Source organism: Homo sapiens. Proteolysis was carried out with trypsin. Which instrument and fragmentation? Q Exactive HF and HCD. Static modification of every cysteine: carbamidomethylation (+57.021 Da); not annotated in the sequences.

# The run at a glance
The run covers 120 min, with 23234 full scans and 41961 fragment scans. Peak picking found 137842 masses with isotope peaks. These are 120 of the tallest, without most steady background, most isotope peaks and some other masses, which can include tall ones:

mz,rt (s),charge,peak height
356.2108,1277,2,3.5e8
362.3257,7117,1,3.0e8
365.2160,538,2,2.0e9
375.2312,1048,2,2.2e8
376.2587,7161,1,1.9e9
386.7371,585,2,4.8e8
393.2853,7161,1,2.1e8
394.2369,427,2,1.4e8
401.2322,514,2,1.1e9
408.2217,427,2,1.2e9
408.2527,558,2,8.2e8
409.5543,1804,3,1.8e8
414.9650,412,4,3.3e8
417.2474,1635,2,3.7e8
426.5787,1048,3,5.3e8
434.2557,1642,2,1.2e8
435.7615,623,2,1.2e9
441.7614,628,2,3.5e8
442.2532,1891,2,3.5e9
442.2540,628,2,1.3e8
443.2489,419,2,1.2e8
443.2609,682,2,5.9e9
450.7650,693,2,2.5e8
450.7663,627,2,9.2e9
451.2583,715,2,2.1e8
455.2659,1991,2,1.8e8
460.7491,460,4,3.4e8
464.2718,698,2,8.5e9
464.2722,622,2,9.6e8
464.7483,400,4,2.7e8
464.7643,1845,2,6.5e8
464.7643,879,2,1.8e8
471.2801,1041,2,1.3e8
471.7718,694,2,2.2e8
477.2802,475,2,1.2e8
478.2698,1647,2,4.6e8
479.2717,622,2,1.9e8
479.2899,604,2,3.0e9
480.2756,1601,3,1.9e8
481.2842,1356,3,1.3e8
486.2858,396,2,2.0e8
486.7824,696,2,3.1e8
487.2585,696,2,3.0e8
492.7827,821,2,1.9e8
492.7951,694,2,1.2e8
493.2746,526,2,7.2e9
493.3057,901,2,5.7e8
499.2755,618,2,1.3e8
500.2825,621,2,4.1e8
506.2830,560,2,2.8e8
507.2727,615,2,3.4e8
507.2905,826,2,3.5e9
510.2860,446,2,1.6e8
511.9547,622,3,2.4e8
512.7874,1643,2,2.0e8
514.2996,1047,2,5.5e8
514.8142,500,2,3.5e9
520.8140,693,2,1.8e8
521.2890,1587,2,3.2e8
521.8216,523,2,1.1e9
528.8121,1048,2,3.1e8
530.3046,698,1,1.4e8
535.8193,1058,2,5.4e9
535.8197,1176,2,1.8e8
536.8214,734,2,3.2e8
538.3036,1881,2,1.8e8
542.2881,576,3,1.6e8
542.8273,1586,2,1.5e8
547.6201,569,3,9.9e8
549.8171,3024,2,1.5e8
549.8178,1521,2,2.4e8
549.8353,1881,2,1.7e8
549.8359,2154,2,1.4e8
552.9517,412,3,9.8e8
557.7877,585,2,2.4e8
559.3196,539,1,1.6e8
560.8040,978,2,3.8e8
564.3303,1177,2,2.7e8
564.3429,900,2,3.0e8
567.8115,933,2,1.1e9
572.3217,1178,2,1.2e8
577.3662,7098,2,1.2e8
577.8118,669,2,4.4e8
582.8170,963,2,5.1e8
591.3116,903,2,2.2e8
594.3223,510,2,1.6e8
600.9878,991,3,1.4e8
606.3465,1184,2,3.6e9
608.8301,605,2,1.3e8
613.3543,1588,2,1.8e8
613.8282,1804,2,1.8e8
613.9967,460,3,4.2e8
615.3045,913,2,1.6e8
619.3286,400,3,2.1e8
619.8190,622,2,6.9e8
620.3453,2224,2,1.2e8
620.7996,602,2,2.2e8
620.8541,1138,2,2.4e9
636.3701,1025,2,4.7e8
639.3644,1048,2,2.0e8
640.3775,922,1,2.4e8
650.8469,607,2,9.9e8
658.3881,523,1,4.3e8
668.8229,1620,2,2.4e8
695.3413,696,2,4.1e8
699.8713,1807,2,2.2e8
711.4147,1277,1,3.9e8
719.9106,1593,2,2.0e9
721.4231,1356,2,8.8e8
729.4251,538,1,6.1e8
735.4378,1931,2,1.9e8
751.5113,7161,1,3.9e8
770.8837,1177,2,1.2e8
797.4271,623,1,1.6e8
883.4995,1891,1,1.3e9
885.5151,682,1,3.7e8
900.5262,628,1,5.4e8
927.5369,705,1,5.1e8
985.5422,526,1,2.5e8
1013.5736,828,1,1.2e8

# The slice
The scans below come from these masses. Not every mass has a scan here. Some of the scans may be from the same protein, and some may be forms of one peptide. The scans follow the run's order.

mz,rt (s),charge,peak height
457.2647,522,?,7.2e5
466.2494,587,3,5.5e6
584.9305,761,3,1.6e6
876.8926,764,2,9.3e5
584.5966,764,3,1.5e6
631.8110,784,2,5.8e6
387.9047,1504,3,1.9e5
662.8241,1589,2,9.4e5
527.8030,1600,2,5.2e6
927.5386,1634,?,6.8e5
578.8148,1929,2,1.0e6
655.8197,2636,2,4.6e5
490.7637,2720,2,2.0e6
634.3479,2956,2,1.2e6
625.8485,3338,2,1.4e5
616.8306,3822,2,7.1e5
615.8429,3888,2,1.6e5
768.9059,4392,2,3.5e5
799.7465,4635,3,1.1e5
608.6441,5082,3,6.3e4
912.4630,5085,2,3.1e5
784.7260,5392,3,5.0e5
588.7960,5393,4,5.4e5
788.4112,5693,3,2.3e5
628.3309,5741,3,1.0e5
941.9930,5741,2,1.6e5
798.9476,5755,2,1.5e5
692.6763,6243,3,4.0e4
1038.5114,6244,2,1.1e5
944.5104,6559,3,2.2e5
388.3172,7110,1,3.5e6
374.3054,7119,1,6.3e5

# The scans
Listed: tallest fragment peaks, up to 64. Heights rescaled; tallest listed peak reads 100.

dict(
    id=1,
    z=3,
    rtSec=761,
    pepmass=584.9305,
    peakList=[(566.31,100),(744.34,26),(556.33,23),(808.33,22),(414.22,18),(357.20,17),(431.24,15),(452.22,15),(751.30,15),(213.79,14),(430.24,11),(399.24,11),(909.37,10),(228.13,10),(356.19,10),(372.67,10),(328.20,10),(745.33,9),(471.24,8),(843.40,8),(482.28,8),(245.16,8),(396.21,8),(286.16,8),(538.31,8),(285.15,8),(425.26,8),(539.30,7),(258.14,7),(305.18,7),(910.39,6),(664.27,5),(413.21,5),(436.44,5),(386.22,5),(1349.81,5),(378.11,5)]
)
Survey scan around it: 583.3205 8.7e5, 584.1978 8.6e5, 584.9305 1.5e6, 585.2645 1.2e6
Sequences that fit:
* SK[+42.0106]GHYEVTGSDDETGK as its M+1 isotope (prob. 0.99)
Fragment ions:
305.18 → y3 +TGK
664.27 → y6 +DDE
751.30 → y7 +S
808.33 → y8 +G
909.37 → y9 +T
258.14 → b2 +SK[+42.0106]
452.22 → b4 +GH
744.34 → b6 +YE
372.67 → b6²⁺
843.40 → b7 +V

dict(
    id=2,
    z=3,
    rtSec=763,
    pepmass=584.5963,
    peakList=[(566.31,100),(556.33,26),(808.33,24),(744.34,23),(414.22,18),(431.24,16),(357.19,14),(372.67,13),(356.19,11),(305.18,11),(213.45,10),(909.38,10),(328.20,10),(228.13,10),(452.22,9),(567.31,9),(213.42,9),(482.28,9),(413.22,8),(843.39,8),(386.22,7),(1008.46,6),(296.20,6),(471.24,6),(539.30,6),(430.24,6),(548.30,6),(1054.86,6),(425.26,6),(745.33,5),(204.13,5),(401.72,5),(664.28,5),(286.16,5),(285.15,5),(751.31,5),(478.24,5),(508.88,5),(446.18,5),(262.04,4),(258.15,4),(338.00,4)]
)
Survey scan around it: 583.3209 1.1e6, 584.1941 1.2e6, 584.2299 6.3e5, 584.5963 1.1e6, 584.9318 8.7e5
Sequences that fit:
* SK[+42.0106]GHYEVTGSDDETGK (prob. 0.95)
* [+42.0106]-SKGHYEVTGSDDETGK (prob. 0.05)
The peaks do not settle the modification site.
Fragment ions for the first candidate:
204.13 → y2 +GK
305.18 → y3 +T
664.28 → y6 +DDE
751.31 → y7 +S
808.33 → y8 +G
909.38 → y9 +T
1008.46 → y10 +V
258.15 → b2 +SK[+42.0106]
452.22 → b4 +GH
744.34 → b6 +YE
372.67 → b6²⁺
843.39 → b7 +V
446.18 → y9-H2O²⁺

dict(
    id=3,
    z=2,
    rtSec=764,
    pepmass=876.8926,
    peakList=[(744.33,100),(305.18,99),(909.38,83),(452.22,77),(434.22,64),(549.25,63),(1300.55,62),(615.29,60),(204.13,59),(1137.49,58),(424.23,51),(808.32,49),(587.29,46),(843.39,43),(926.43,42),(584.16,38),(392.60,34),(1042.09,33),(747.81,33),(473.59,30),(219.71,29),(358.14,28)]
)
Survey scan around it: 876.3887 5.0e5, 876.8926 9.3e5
Sequences that fit:
* SK[+42.0106]GHYEVTGSDDETGK as its M+1 isotope (prob. 0.99)
Fragment ions:
204.13 → y2 +GK
305.18 → y3 +T
434.22 → y4 +E
549.25 → y5 +D
808.32 → y8 +GSD
909.38 → y9 +T
1137.49 → y11 +EV
1300.55 → y12 +Y
452.22 → b4
615.29 → b5 +Y
744.33 → b6 +E
843.39 → b7 +V
926.43 → b8-H2O
424.23 → a4
587.29 → a5

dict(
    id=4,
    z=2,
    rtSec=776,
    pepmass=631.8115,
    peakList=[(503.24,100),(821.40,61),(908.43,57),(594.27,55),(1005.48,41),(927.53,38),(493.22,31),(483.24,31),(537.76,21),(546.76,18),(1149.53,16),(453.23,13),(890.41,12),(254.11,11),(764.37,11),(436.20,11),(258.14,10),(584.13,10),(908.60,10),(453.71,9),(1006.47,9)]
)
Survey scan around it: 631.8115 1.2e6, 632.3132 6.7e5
Sequences that fit:
* LGSPSGK[+42.0106]TGTCR (prob. 0.99)
Fragment ions:
436.20 → y3 +TCR
493.22 → y4 +G
594.27 → y5 +T
764.37 → y6 +K[+42.0106]
821.40 → y7 +G
908.43 → y8 +S
1005.48 → y9 +P
503.24 → y9²⁺
546.76 → y10²⁺ +S
1149.53 → y11 +G
258.14 → b3 +LGS
890.41 → y8-H2O
537.76 → y10-H2O²⁺

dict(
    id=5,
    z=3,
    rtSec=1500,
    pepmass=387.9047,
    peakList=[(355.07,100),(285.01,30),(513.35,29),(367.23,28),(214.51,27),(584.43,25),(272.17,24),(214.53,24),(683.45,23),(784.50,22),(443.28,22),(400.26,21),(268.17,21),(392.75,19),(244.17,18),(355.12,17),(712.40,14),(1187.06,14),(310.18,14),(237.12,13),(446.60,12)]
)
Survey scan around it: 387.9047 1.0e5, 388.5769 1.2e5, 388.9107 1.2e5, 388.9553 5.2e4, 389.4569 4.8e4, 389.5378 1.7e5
Sequences that fit:
* IYTTK[+42.0106]IKPR (prob. 0.99)
Fragment ions:
272.17 → y2 +PR
400.26 → y3 +K
513.35 → y4 +I
683.45 → y5 +K[+42.0106]
784.50 → y6 +T
392.75 → y6²⁺
443.28 → y7²⁺ +T

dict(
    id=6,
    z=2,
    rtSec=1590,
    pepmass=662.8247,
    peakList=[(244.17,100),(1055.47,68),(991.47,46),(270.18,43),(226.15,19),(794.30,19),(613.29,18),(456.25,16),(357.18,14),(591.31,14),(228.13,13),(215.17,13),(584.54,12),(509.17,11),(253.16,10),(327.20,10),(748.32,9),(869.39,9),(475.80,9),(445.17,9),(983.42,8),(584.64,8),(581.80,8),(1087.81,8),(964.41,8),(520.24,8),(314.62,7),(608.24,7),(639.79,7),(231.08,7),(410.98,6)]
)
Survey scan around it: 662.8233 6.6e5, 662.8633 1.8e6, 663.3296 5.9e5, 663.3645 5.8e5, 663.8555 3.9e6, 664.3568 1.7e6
Sequences that fit:
* VK[+42.0106]GEYDM[+15.9949]TVPK (prob. 0.99)
Fragment ions:
244.17 → y2 +PK
591.31 → y5 +M[+15.9949]TV
869.39 → y7 +YD
1055.47 → y9 +GE
613.29 → y10²⁺ +K[+42.0106]
270.18 → b2 +VK[+42.0106]
327.20 → b3 +G
456.25 → b4 +E
226.15 → y2-H2O
991.47 → y9-CH4SO
253.16 → b2-NH3
964.41 → b8-H2O
228.13 → K[+42.0106]G internal
357.18 → K[+42.0106]GE internal
520.24 → K[+42.0106]GEY internal

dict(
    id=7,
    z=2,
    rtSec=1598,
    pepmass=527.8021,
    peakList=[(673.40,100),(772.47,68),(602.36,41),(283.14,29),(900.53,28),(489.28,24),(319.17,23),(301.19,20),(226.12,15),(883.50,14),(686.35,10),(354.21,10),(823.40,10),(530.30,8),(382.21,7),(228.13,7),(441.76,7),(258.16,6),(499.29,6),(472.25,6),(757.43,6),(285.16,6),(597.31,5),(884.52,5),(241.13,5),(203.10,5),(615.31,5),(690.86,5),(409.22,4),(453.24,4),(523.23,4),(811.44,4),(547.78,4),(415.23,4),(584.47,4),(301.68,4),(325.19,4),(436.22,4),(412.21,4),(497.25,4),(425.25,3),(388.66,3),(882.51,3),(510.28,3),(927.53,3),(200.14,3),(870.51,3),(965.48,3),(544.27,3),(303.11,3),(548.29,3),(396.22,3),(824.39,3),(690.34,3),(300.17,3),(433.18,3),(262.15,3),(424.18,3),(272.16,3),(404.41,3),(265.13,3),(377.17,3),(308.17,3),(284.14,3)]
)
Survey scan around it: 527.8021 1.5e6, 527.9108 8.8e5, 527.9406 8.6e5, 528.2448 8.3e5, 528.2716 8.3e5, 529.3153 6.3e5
Sequences that fit:
* GPQVALK[+42.0106]GSR (prob. 0.99)
Fragment ions:
262.15 → y2 +SR
319.17 → y3 +G
489.28 → y4 +K[+42.0106]
602.36 → y5 +L
301.68 → y5²⁺
673.40 → y6 +A
772.47 → y7 +V
900.53 → y8 +Q
499.29 → y9²⁺ +P
283.14 → b3 +GPQ
382.21 → b4 +V
453.24 → b5 +A
472.25 → y4-NH3
883.50 → y8-NH3
441.76 → y8-H2O²⁺
265.13 → b3-H2O
436.22 → b5-NH3
354.21 → a4
425.25 → a5
200.14 → QV-CO internal
226.12 → PQ internal
228.13 → QV internal
325.19 → PQV internal
396.22 → PQVA internal

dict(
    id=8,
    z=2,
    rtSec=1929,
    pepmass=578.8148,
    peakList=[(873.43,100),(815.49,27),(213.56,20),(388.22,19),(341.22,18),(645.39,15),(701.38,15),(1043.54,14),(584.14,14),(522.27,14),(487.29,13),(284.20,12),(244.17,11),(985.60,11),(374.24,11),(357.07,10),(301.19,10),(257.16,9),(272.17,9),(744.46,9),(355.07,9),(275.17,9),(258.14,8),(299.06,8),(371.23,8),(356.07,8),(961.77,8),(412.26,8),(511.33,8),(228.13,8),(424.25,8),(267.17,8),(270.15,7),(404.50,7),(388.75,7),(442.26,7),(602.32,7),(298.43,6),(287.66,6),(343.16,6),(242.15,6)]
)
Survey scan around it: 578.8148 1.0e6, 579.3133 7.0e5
Sequences that fit:
* LK[+42.0106]GDVDVSGPK (prob. 0.99)
Fragment ions:
244.17 → y2 +PK
301.19 → y3 +G
388.22 → y4 +S
487.29 → y5 +V
602.32 → y6 +D
701.38 → y7 +V
873.43 → y9 +GD
1043.54 → y10 +K[+42.0106]
522.27 → y10²⁺
284.20 → b2 +LK[+42.0106]
341.22 → b3 +G
267.17 → b2-NH3
228.13 → K[+42.0106]G internal
343.16 → K[+42.0106]GD internal

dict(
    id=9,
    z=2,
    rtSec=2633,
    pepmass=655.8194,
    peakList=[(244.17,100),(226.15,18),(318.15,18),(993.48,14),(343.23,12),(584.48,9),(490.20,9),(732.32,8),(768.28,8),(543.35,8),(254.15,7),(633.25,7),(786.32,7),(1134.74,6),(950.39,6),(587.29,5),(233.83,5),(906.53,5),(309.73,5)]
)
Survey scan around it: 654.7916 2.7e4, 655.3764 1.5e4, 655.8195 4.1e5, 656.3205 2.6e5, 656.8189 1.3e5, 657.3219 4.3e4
Sequences that fit:
* M[+15.9949]K[+42.0106]GDYDVTVPK (prob. 0.95)
Fragment ions:
244.17 → y2 +PK
343.23 → y3 +V
543.35 → y5 +VT
993.48 → y9
318.15 → b2 +M[+15.9949]K[+42.0106]
490.20 → b4 +GD
768.28 → b6 +YD
226.15 → y2-H2O
254.15 → b2-CH4SO
950.39 → b8-H2O

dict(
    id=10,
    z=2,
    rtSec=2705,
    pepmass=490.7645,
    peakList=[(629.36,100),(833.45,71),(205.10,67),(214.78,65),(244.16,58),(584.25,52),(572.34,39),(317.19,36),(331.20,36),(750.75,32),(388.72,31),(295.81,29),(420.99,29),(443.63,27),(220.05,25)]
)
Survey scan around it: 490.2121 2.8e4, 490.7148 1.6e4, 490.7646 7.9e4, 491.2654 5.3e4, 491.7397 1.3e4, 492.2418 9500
Sequences that fit:
* FGFGAK[+42.0106]SPK (prob. 0.99)
Fragment ions:
244.16 → y2 +PK
331.20 → y3 +S
572.34 → y5 +AK[+42.0106]
629.36 → y6 +G
388.72 → y7²⁺ +F
833.45 → y8 +G
205.10 → b2 +FG

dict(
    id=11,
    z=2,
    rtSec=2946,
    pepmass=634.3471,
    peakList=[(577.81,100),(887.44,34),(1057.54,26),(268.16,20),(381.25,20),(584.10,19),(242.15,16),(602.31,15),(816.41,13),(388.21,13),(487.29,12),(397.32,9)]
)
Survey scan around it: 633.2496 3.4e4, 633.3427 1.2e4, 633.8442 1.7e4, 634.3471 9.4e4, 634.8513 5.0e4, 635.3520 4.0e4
Sequences that fit:
* LPK[+42.0106]ADVDVSGPK (prob. 0.99)
Fragment ions:
388.21 → y4
487.29 → y5 +V
602.31 → y6 +D
816.41 → y8 +DV
887.44 → y9 +A
1057.54 → y10 +K[+42.0106]
577.81 → y11²⁺ +P
381.25 → b3 +LPK[+42.0106]
242.15 → K[+42.0106]A internal
268.16 → PK[+42.0106] internal

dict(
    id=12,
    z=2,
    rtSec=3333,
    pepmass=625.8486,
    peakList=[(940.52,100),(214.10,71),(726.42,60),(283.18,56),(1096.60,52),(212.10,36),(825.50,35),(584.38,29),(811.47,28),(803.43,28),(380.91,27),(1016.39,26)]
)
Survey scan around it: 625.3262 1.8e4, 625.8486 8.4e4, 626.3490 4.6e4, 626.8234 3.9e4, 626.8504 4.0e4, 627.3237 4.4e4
Sequences that fit:
* GPGVDVNLK[+42.0106]GPR (prob. 0.90)
Fragment ions:
726.42 → y6
825.50 → y7 +V
940.52 → y8 +D
1096.60 → y10 +GV
212.10 → b3 +GPG

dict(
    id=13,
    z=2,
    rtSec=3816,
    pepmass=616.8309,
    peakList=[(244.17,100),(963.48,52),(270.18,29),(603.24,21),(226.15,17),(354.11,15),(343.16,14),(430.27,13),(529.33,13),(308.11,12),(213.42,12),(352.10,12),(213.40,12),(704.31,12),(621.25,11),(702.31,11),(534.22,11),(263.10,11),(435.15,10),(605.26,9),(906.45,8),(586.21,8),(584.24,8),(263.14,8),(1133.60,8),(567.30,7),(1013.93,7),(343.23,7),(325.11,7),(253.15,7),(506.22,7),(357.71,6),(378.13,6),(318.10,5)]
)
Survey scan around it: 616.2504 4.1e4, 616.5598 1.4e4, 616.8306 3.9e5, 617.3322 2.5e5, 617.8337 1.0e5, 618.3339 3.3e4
Sequences that fit:
* VK[+42.0106]GDFDVSVPK (prob. 0.99)
Fragment ions:
244.17 → y2 +PK
343.23 → y3 +V
430.27 → y4 +S
529.33 → y5 +V
906.45 → y8 +DFD
963.48 → y9 +G
1133.60 → y10 +K[+42.0106]
567.30 → y10²⁺
270.18 → b2 +VK[+42.0106]
704.31 → b6
226.15 → y2-H2O
253.15 → b2-NH3
263.10 → DF internal
343.16 → K[+42.0106]GD internal
435.15 → GDFD internal

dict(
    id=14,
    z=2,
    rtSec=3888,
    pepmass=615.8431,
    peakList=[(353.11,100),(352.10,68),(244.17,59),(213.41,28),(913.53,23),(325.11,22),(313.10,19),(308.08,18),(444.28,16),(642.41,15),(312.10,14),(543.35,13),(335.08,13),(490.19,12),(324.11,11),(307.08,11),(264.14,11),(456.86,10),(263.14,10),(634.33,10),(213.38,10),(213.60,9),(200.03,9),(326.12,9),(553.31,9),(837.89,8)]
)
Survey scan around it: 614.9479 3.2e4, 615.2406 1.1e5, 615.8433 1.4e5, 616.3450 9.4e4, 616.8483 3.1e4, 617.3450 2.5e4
Sequences that fit:
* M[+15.9949]K[+42.0106]GDVVVSLPK (prob. 0.95)
Fragment ions:
244.17 → y2 +PK
444.28 → y4 +SL
543.35 → y5 +V
642.41 → y6 +V
913.53 → y9 +GDV
490.19 → b4

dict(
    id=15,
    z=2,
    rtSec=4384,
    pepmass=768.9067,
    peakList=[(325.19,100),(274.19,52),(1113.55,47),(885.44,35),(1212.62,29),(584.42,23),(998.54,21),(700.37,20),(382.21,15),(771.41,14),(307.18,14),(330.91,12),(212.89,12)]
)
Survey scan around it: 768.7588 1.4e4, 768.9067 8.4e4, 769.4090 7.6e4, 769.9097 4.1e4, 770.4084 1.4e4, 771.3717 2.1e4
Sequences that fit:
* GPK[+42.0106]VDINAPDVDVR (prob. 0.90)
* [+42.0106]-GPKVDINAPDVDVR (prob. 0.10)
The peaks do not settle the modification site.
Fragment ions for the first candidate:
274.19 → y2 +VR
700.37 → y6
771.41 → y7 +A
885.44 → y8 +N
998.54 → y9 +I
1113.55 → y10 +D
1212.62 → y11 +V
325.19 → b3 +GPK[+42.0106]
307.18 → b3-H2O

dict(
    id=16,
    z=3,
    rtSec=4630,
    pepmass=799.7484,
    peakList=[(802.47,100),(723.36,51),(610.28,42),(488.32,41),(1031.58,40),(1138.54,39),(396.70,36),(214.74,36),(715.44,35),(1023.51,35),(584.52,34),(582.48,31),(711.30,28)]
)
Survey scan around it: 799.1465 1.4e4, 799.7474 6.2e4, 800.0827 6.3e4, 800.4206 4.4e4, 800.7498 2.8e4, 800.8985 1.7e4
Sequences that fit:
* HELTEISNVDVETQSGK[+42.0106]TVIR (prob. 0.90)
Fragment ions:
488.32 → y4
715.44 → y6 +GK[+42.0106]
802.47 → y7 +S
1031.58 → y9 +TQ
610.28 → b5
723.36 → b6 +I
1023.51 → b9 +SNV
1138.54 → b10 +D
396.70 → b7-H2O²⁺

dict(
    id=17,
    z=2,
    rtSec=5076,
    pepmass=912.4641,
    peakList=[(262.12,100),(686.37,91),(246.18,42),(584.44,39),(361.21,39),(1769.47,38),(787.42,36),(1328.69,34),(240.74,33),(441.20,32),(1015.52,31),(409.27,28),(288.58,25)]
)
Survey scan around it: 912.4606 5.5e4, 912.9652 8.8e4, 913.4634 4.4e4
Sequences that fit:
* FNFSGSK[+42.0106]VQTPEVDVK (prob. 0.90)
Fragment ions:
246.18 → y2 +VK
361.21 → y3 +D
686.37 → y6 +PEV
787.42 → y7 +T
1328.69 → y12
262.12 → b2 +FN
441.20 → PEVD internal

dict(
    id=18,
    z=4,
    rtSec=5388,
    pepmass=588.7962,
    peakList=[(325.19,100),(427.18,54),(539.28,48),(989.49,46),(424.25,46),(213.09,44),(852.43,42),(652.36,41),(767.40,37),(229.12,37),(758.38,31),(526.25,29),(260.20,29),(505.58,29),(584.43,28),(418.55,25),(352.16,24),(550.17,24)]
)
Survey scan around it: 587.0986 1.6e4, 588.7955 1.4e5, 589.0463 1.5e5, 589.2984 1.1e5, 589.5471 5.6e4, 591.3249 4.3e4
Sequences that fit:
* [+42.0106]-GPKVDIDAPDVDVHGPDWHLK (prob. 0.70)
* GPK[+42.0106]VDIDAPDVDVHGPDWHLK (prob. 0.20)
The peaks do not settle the modification site.
Fragment ions for the first candidate:
260.20 → y2 +LK
852.43 → y7
989.49 → y8 +H
505.58 → y13³⁺
325.19 → b3 +[+42.0106]-GPK
424.25 → b4 +V
539.28 → b5 +D
652.36 → b6 +I
213.09 → PD internal
229.12 → DI internal
427.18 → PDVD internal
526.25 → PDVDV internal

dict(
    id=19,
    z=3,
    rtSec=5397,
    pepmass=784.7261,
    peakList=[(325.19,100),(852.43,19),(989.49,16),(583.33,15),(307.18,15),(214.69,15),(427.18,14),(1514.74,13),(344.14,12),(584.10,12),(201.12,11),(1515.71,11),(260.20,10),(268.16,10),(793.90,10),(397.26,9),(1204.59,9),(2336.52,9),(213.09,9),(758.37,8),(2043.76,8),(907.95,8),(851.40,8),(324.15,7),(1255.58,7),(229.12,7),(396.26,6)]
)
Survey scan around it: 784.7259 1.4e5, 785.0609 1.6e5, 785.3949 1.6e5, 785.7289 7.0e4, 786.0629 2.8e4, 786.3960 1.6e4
Sequences that fit:
* GPK[+42.0106]VDIDAPDVDVHGPDWHLK (prob. 0.90)
Fragment ions:
260.20 → y2 +LK
397.26 → y3 +H
583.33 → y4 +W
852.43 → y7 +GPD
989.49 → y8 +H
1514.74 → y13
325.19 → b3 +GPK[+42.0106]
307.18 → b3-H2O
201.12 → DI-CO internal
213.09 → PD internal
229.12 → DI internal
324.15 → WH internal
344.14 → DID internal
427.18 → PDVD internal

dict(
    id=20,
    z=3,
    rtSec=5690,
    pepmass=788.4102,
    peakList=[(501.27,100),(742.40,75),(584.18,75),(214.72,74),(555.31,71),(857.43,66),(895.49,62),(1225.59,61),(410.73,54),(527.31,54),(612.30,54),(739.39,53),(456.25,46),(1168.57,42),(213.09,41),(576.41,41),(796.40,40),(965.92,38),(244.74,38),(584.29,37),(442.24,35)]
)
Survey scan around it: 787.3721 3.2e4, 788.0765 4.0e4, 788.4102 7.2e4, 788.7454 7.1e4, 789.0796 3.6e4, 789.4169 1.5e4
Sequences that fit:
* IK[+42.0106]GDVPSVGLEGPDVDLQGPEAK as its M+1 isotope (prob. 0.90)
Fragment ions:
501.27 → y5
742.40 → y7 +LQ
857.43 → y8 +D
1168.57 → y11 +PDV
1225.59 → y12 +G
456.25 → b4
555.31 → b5 +V
739.39 → b7 +PS
895.49 → b9 +VG
612.30 → y6-NH3
410.73 → b8-H2O²⁺
527.31 → a5

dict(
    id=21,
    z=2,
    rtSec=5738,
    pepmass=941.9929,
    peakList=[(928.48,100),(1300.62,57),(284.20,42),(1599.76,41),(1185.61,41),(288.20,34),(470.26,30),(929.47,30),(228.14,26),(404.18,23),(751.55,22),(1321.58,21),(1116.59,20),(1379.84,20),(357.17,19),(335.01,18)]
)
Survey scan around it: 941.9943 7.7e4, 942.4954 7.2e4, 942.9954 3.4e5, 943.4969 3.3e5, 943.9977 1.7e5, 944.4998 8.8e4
Sequences that fit:
* LK[+42.0106]GEIDASVPELEGDLR (prob. 0.90)
Fragment ions:
288.20 → y2 +LR
928.48 → y8
1185.61 → y11 +ASV
1300.62 → y12 +D
1599.76 → y15 +GEI
284.20 → b2 +LK[+42.0106]
470.26 → b4 +GE

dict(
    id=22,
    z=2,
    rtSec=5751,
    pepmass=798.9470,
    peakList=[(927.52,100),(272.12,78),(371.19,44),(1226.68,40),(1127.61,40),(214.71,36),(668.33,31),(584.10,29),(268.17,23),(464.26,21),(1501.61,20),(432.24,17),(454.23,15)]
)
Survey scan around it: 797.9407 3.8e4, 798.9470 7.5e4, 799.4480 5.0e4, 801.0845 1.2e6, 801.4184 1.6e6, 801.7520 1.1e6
Sequences that fit:
* GDVVVSLPK[+42.0106]VEGDLK (prob. 0.90)
Fragment ions:
432.24 → y4
927.52 → y8
464.26 → y8²⁺
1127.61 → y10 +SL
1226.68 → y11 +V
272.12 → b3 +GDV
371.19 → b4 +V
268.17 → PK[+42.0106] internal

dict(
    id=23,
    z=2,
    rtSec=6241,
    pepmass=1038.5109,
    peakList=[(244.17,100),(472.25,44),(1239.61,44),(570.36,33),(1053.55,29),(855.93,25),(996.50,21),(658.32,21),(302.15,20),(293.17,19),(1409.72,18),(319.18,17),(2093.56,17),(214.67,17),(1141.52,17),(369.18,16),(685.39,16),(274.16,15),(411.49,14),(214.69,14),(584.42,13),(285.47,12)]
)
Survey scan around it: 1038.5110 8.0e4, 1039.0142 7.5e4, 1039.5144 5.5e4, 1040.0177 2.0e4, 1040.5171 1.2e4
Sequences that fit:
* FSMPGFK[+42.0106]GEGPDVDVNLPK (prob. 0.90)
Fragment ions:
244.17 → y2 +PK
570.36 → y5 +VNL
685.39 → y6 +D
1053.55 → y10
1239.61 → y12 +GE
1409.72 → y13 +K[+42.0106]
855.93 → y16²⁺ +PGF
302.15 → PGF internal
472.25 → PGFK[+42.0106] internal
658.32 → PGFK[+42.0106]GE internal

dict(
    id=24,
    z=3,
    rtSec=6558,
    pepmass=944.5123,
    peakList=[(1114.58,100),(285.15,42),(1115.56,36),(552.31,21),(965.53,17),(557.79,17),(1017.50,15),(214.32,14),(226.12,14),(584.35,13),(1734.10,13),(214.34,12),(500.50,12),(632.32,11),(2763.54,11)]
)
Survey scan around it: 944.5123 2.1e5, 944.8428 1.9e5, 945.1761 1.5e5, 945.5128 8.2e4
Sequences that fit:
* GGK[+42.0106]PGLTIQAPQLEVSVPSANIEGLEGK (prob. 0.50)
* [+42.0106]-GGKPGLTIQAPQLEVSVPSANIEGLEGK (prob. 0.10)
The peaks do not settle the modification site.
Fragment ions for the first candidate:
632.32 → y6
1017.50 → y10
1114.58 → y11 +P
557.79 → y11²⁺
285.15 → b3 +GGK[+42.0106]
552.31 → b6 +PGL
965.53 → b10
226.12 → PQ internal

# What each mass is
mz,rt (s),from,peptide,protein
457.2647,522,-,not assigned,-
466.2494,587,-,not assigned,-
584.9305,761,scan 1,SK[+42.0106]GHYEVTGSDDETGK as its M+1 isotope,AHNAK
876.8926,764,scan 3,SK[+42.0106]GHYEVTGSDDETGK as its M+1 isotope,AHNAK
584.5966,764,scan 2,SK[+42.0106]GHYEVTGSDDETGK (site uncertain),AHNAK
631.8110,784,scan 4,LGSPSGK[+42.0106]TGTCR,AHNAK
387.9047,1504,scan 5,IYTTK[+42.0106]IKPR,AHNAK
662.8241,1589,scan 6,VK[+42.0106]GEYDM[+15.9949]TVPK,AHNAK
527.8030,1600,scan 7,GPQVALK[+42.0106]GSR,AHNAK
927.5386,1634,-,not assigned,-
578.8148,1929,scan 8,LK[+42.0106]GDVDVSGPK,AHNAK
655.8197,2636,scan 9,M[+15.9949]K[+42.0106]GDYDVTVPK,AHNAK
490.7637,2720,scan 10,FGFGAK[+42.0106]SPK,AHNAK
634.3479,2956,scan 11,LPK[+42.0106]ADVDVSGPK,AHNAK
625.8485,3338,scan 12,GPGVDVNLK[+42.0106]GPR,AHNAK
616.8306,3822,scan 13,VK[+42.0106]GDFDVSVPK,AHNAK
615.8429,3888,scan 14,M[+15.9949]K[+42.0106]GDVVVSLPK,AHNAK
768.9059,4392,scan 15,GPK[+42.0106]VDINAPDVDVR (site uncertain),AHNAK
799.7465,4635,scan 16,HELTEISNVDVETQSGK[+42.0106]TVIR,AHNAK
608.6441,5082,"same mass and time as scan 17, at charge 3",FNFSGSK[+42.0106]VQTPEVDVK,AHNAK
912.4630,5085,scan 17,FNFSGSK[+42.0106]VQTPEVDVK,AHNAK
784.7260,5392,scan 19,GPK[+42.0106]VDIDAPDVDVHGPDWHLK,AHNAK
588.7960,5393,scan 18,[+42.0106]-GPKVDIDAPDVDVHGPDWHLK (site uncertain),AHNAK
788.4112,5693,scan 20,IK[+42.0106]GDVPSVGLEGPDVDLQGPEAK as its M+1 isotope,AHNAK
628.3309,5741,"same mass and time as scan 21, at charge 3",LK[+42.0106]GEIDASVPELEGDLR,AHNAK
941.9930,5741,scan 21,LK[+42.0106]GEIDASVPELEGDLR,AHNAK
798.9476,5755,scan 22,GDVVVSLPK[+42.0106]VEGDLK,AHNAK
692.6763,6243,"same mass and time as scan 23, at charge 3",FSMPGFK[+42.0106]GEGPDVDVNLPK,AHNAK
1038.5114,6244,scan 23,FSMPGFK[+42.0106]GEGPDVDVNLPK,AHNAK
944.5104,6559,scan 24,GGK[+42.0106]PGLTIQAPQLEVSVPSANIEGLEGK (uncertain),"AHNAK, if the peptide is right"
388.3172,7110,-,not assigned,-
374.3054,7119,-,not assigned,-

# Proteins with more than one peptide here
- Scans 1, 2, 3, 4, 5, 6, 7, 8, 9, 10, 11, 12, 13, 14, 15, 16, 17, 18, 19, 20, 21, 22 and 23: 20 peptides of Neuroblast differentiation-associated protein AHNAK (AHNAK, Q09666). These scans cover residues 124-132, 187-207, 531-540, 557-568, 728-748, 960-970, 1406-1417, 1465-1475, 1795-1811, 3030-3048, 3307-3317, 3357-3372, 3685-3701, 3911-3924, 4863-4873, 4980-4988, 5208-5230, 5435-5446 and 5832-5847 of its 5890 residues. Scan 24 may belong here too.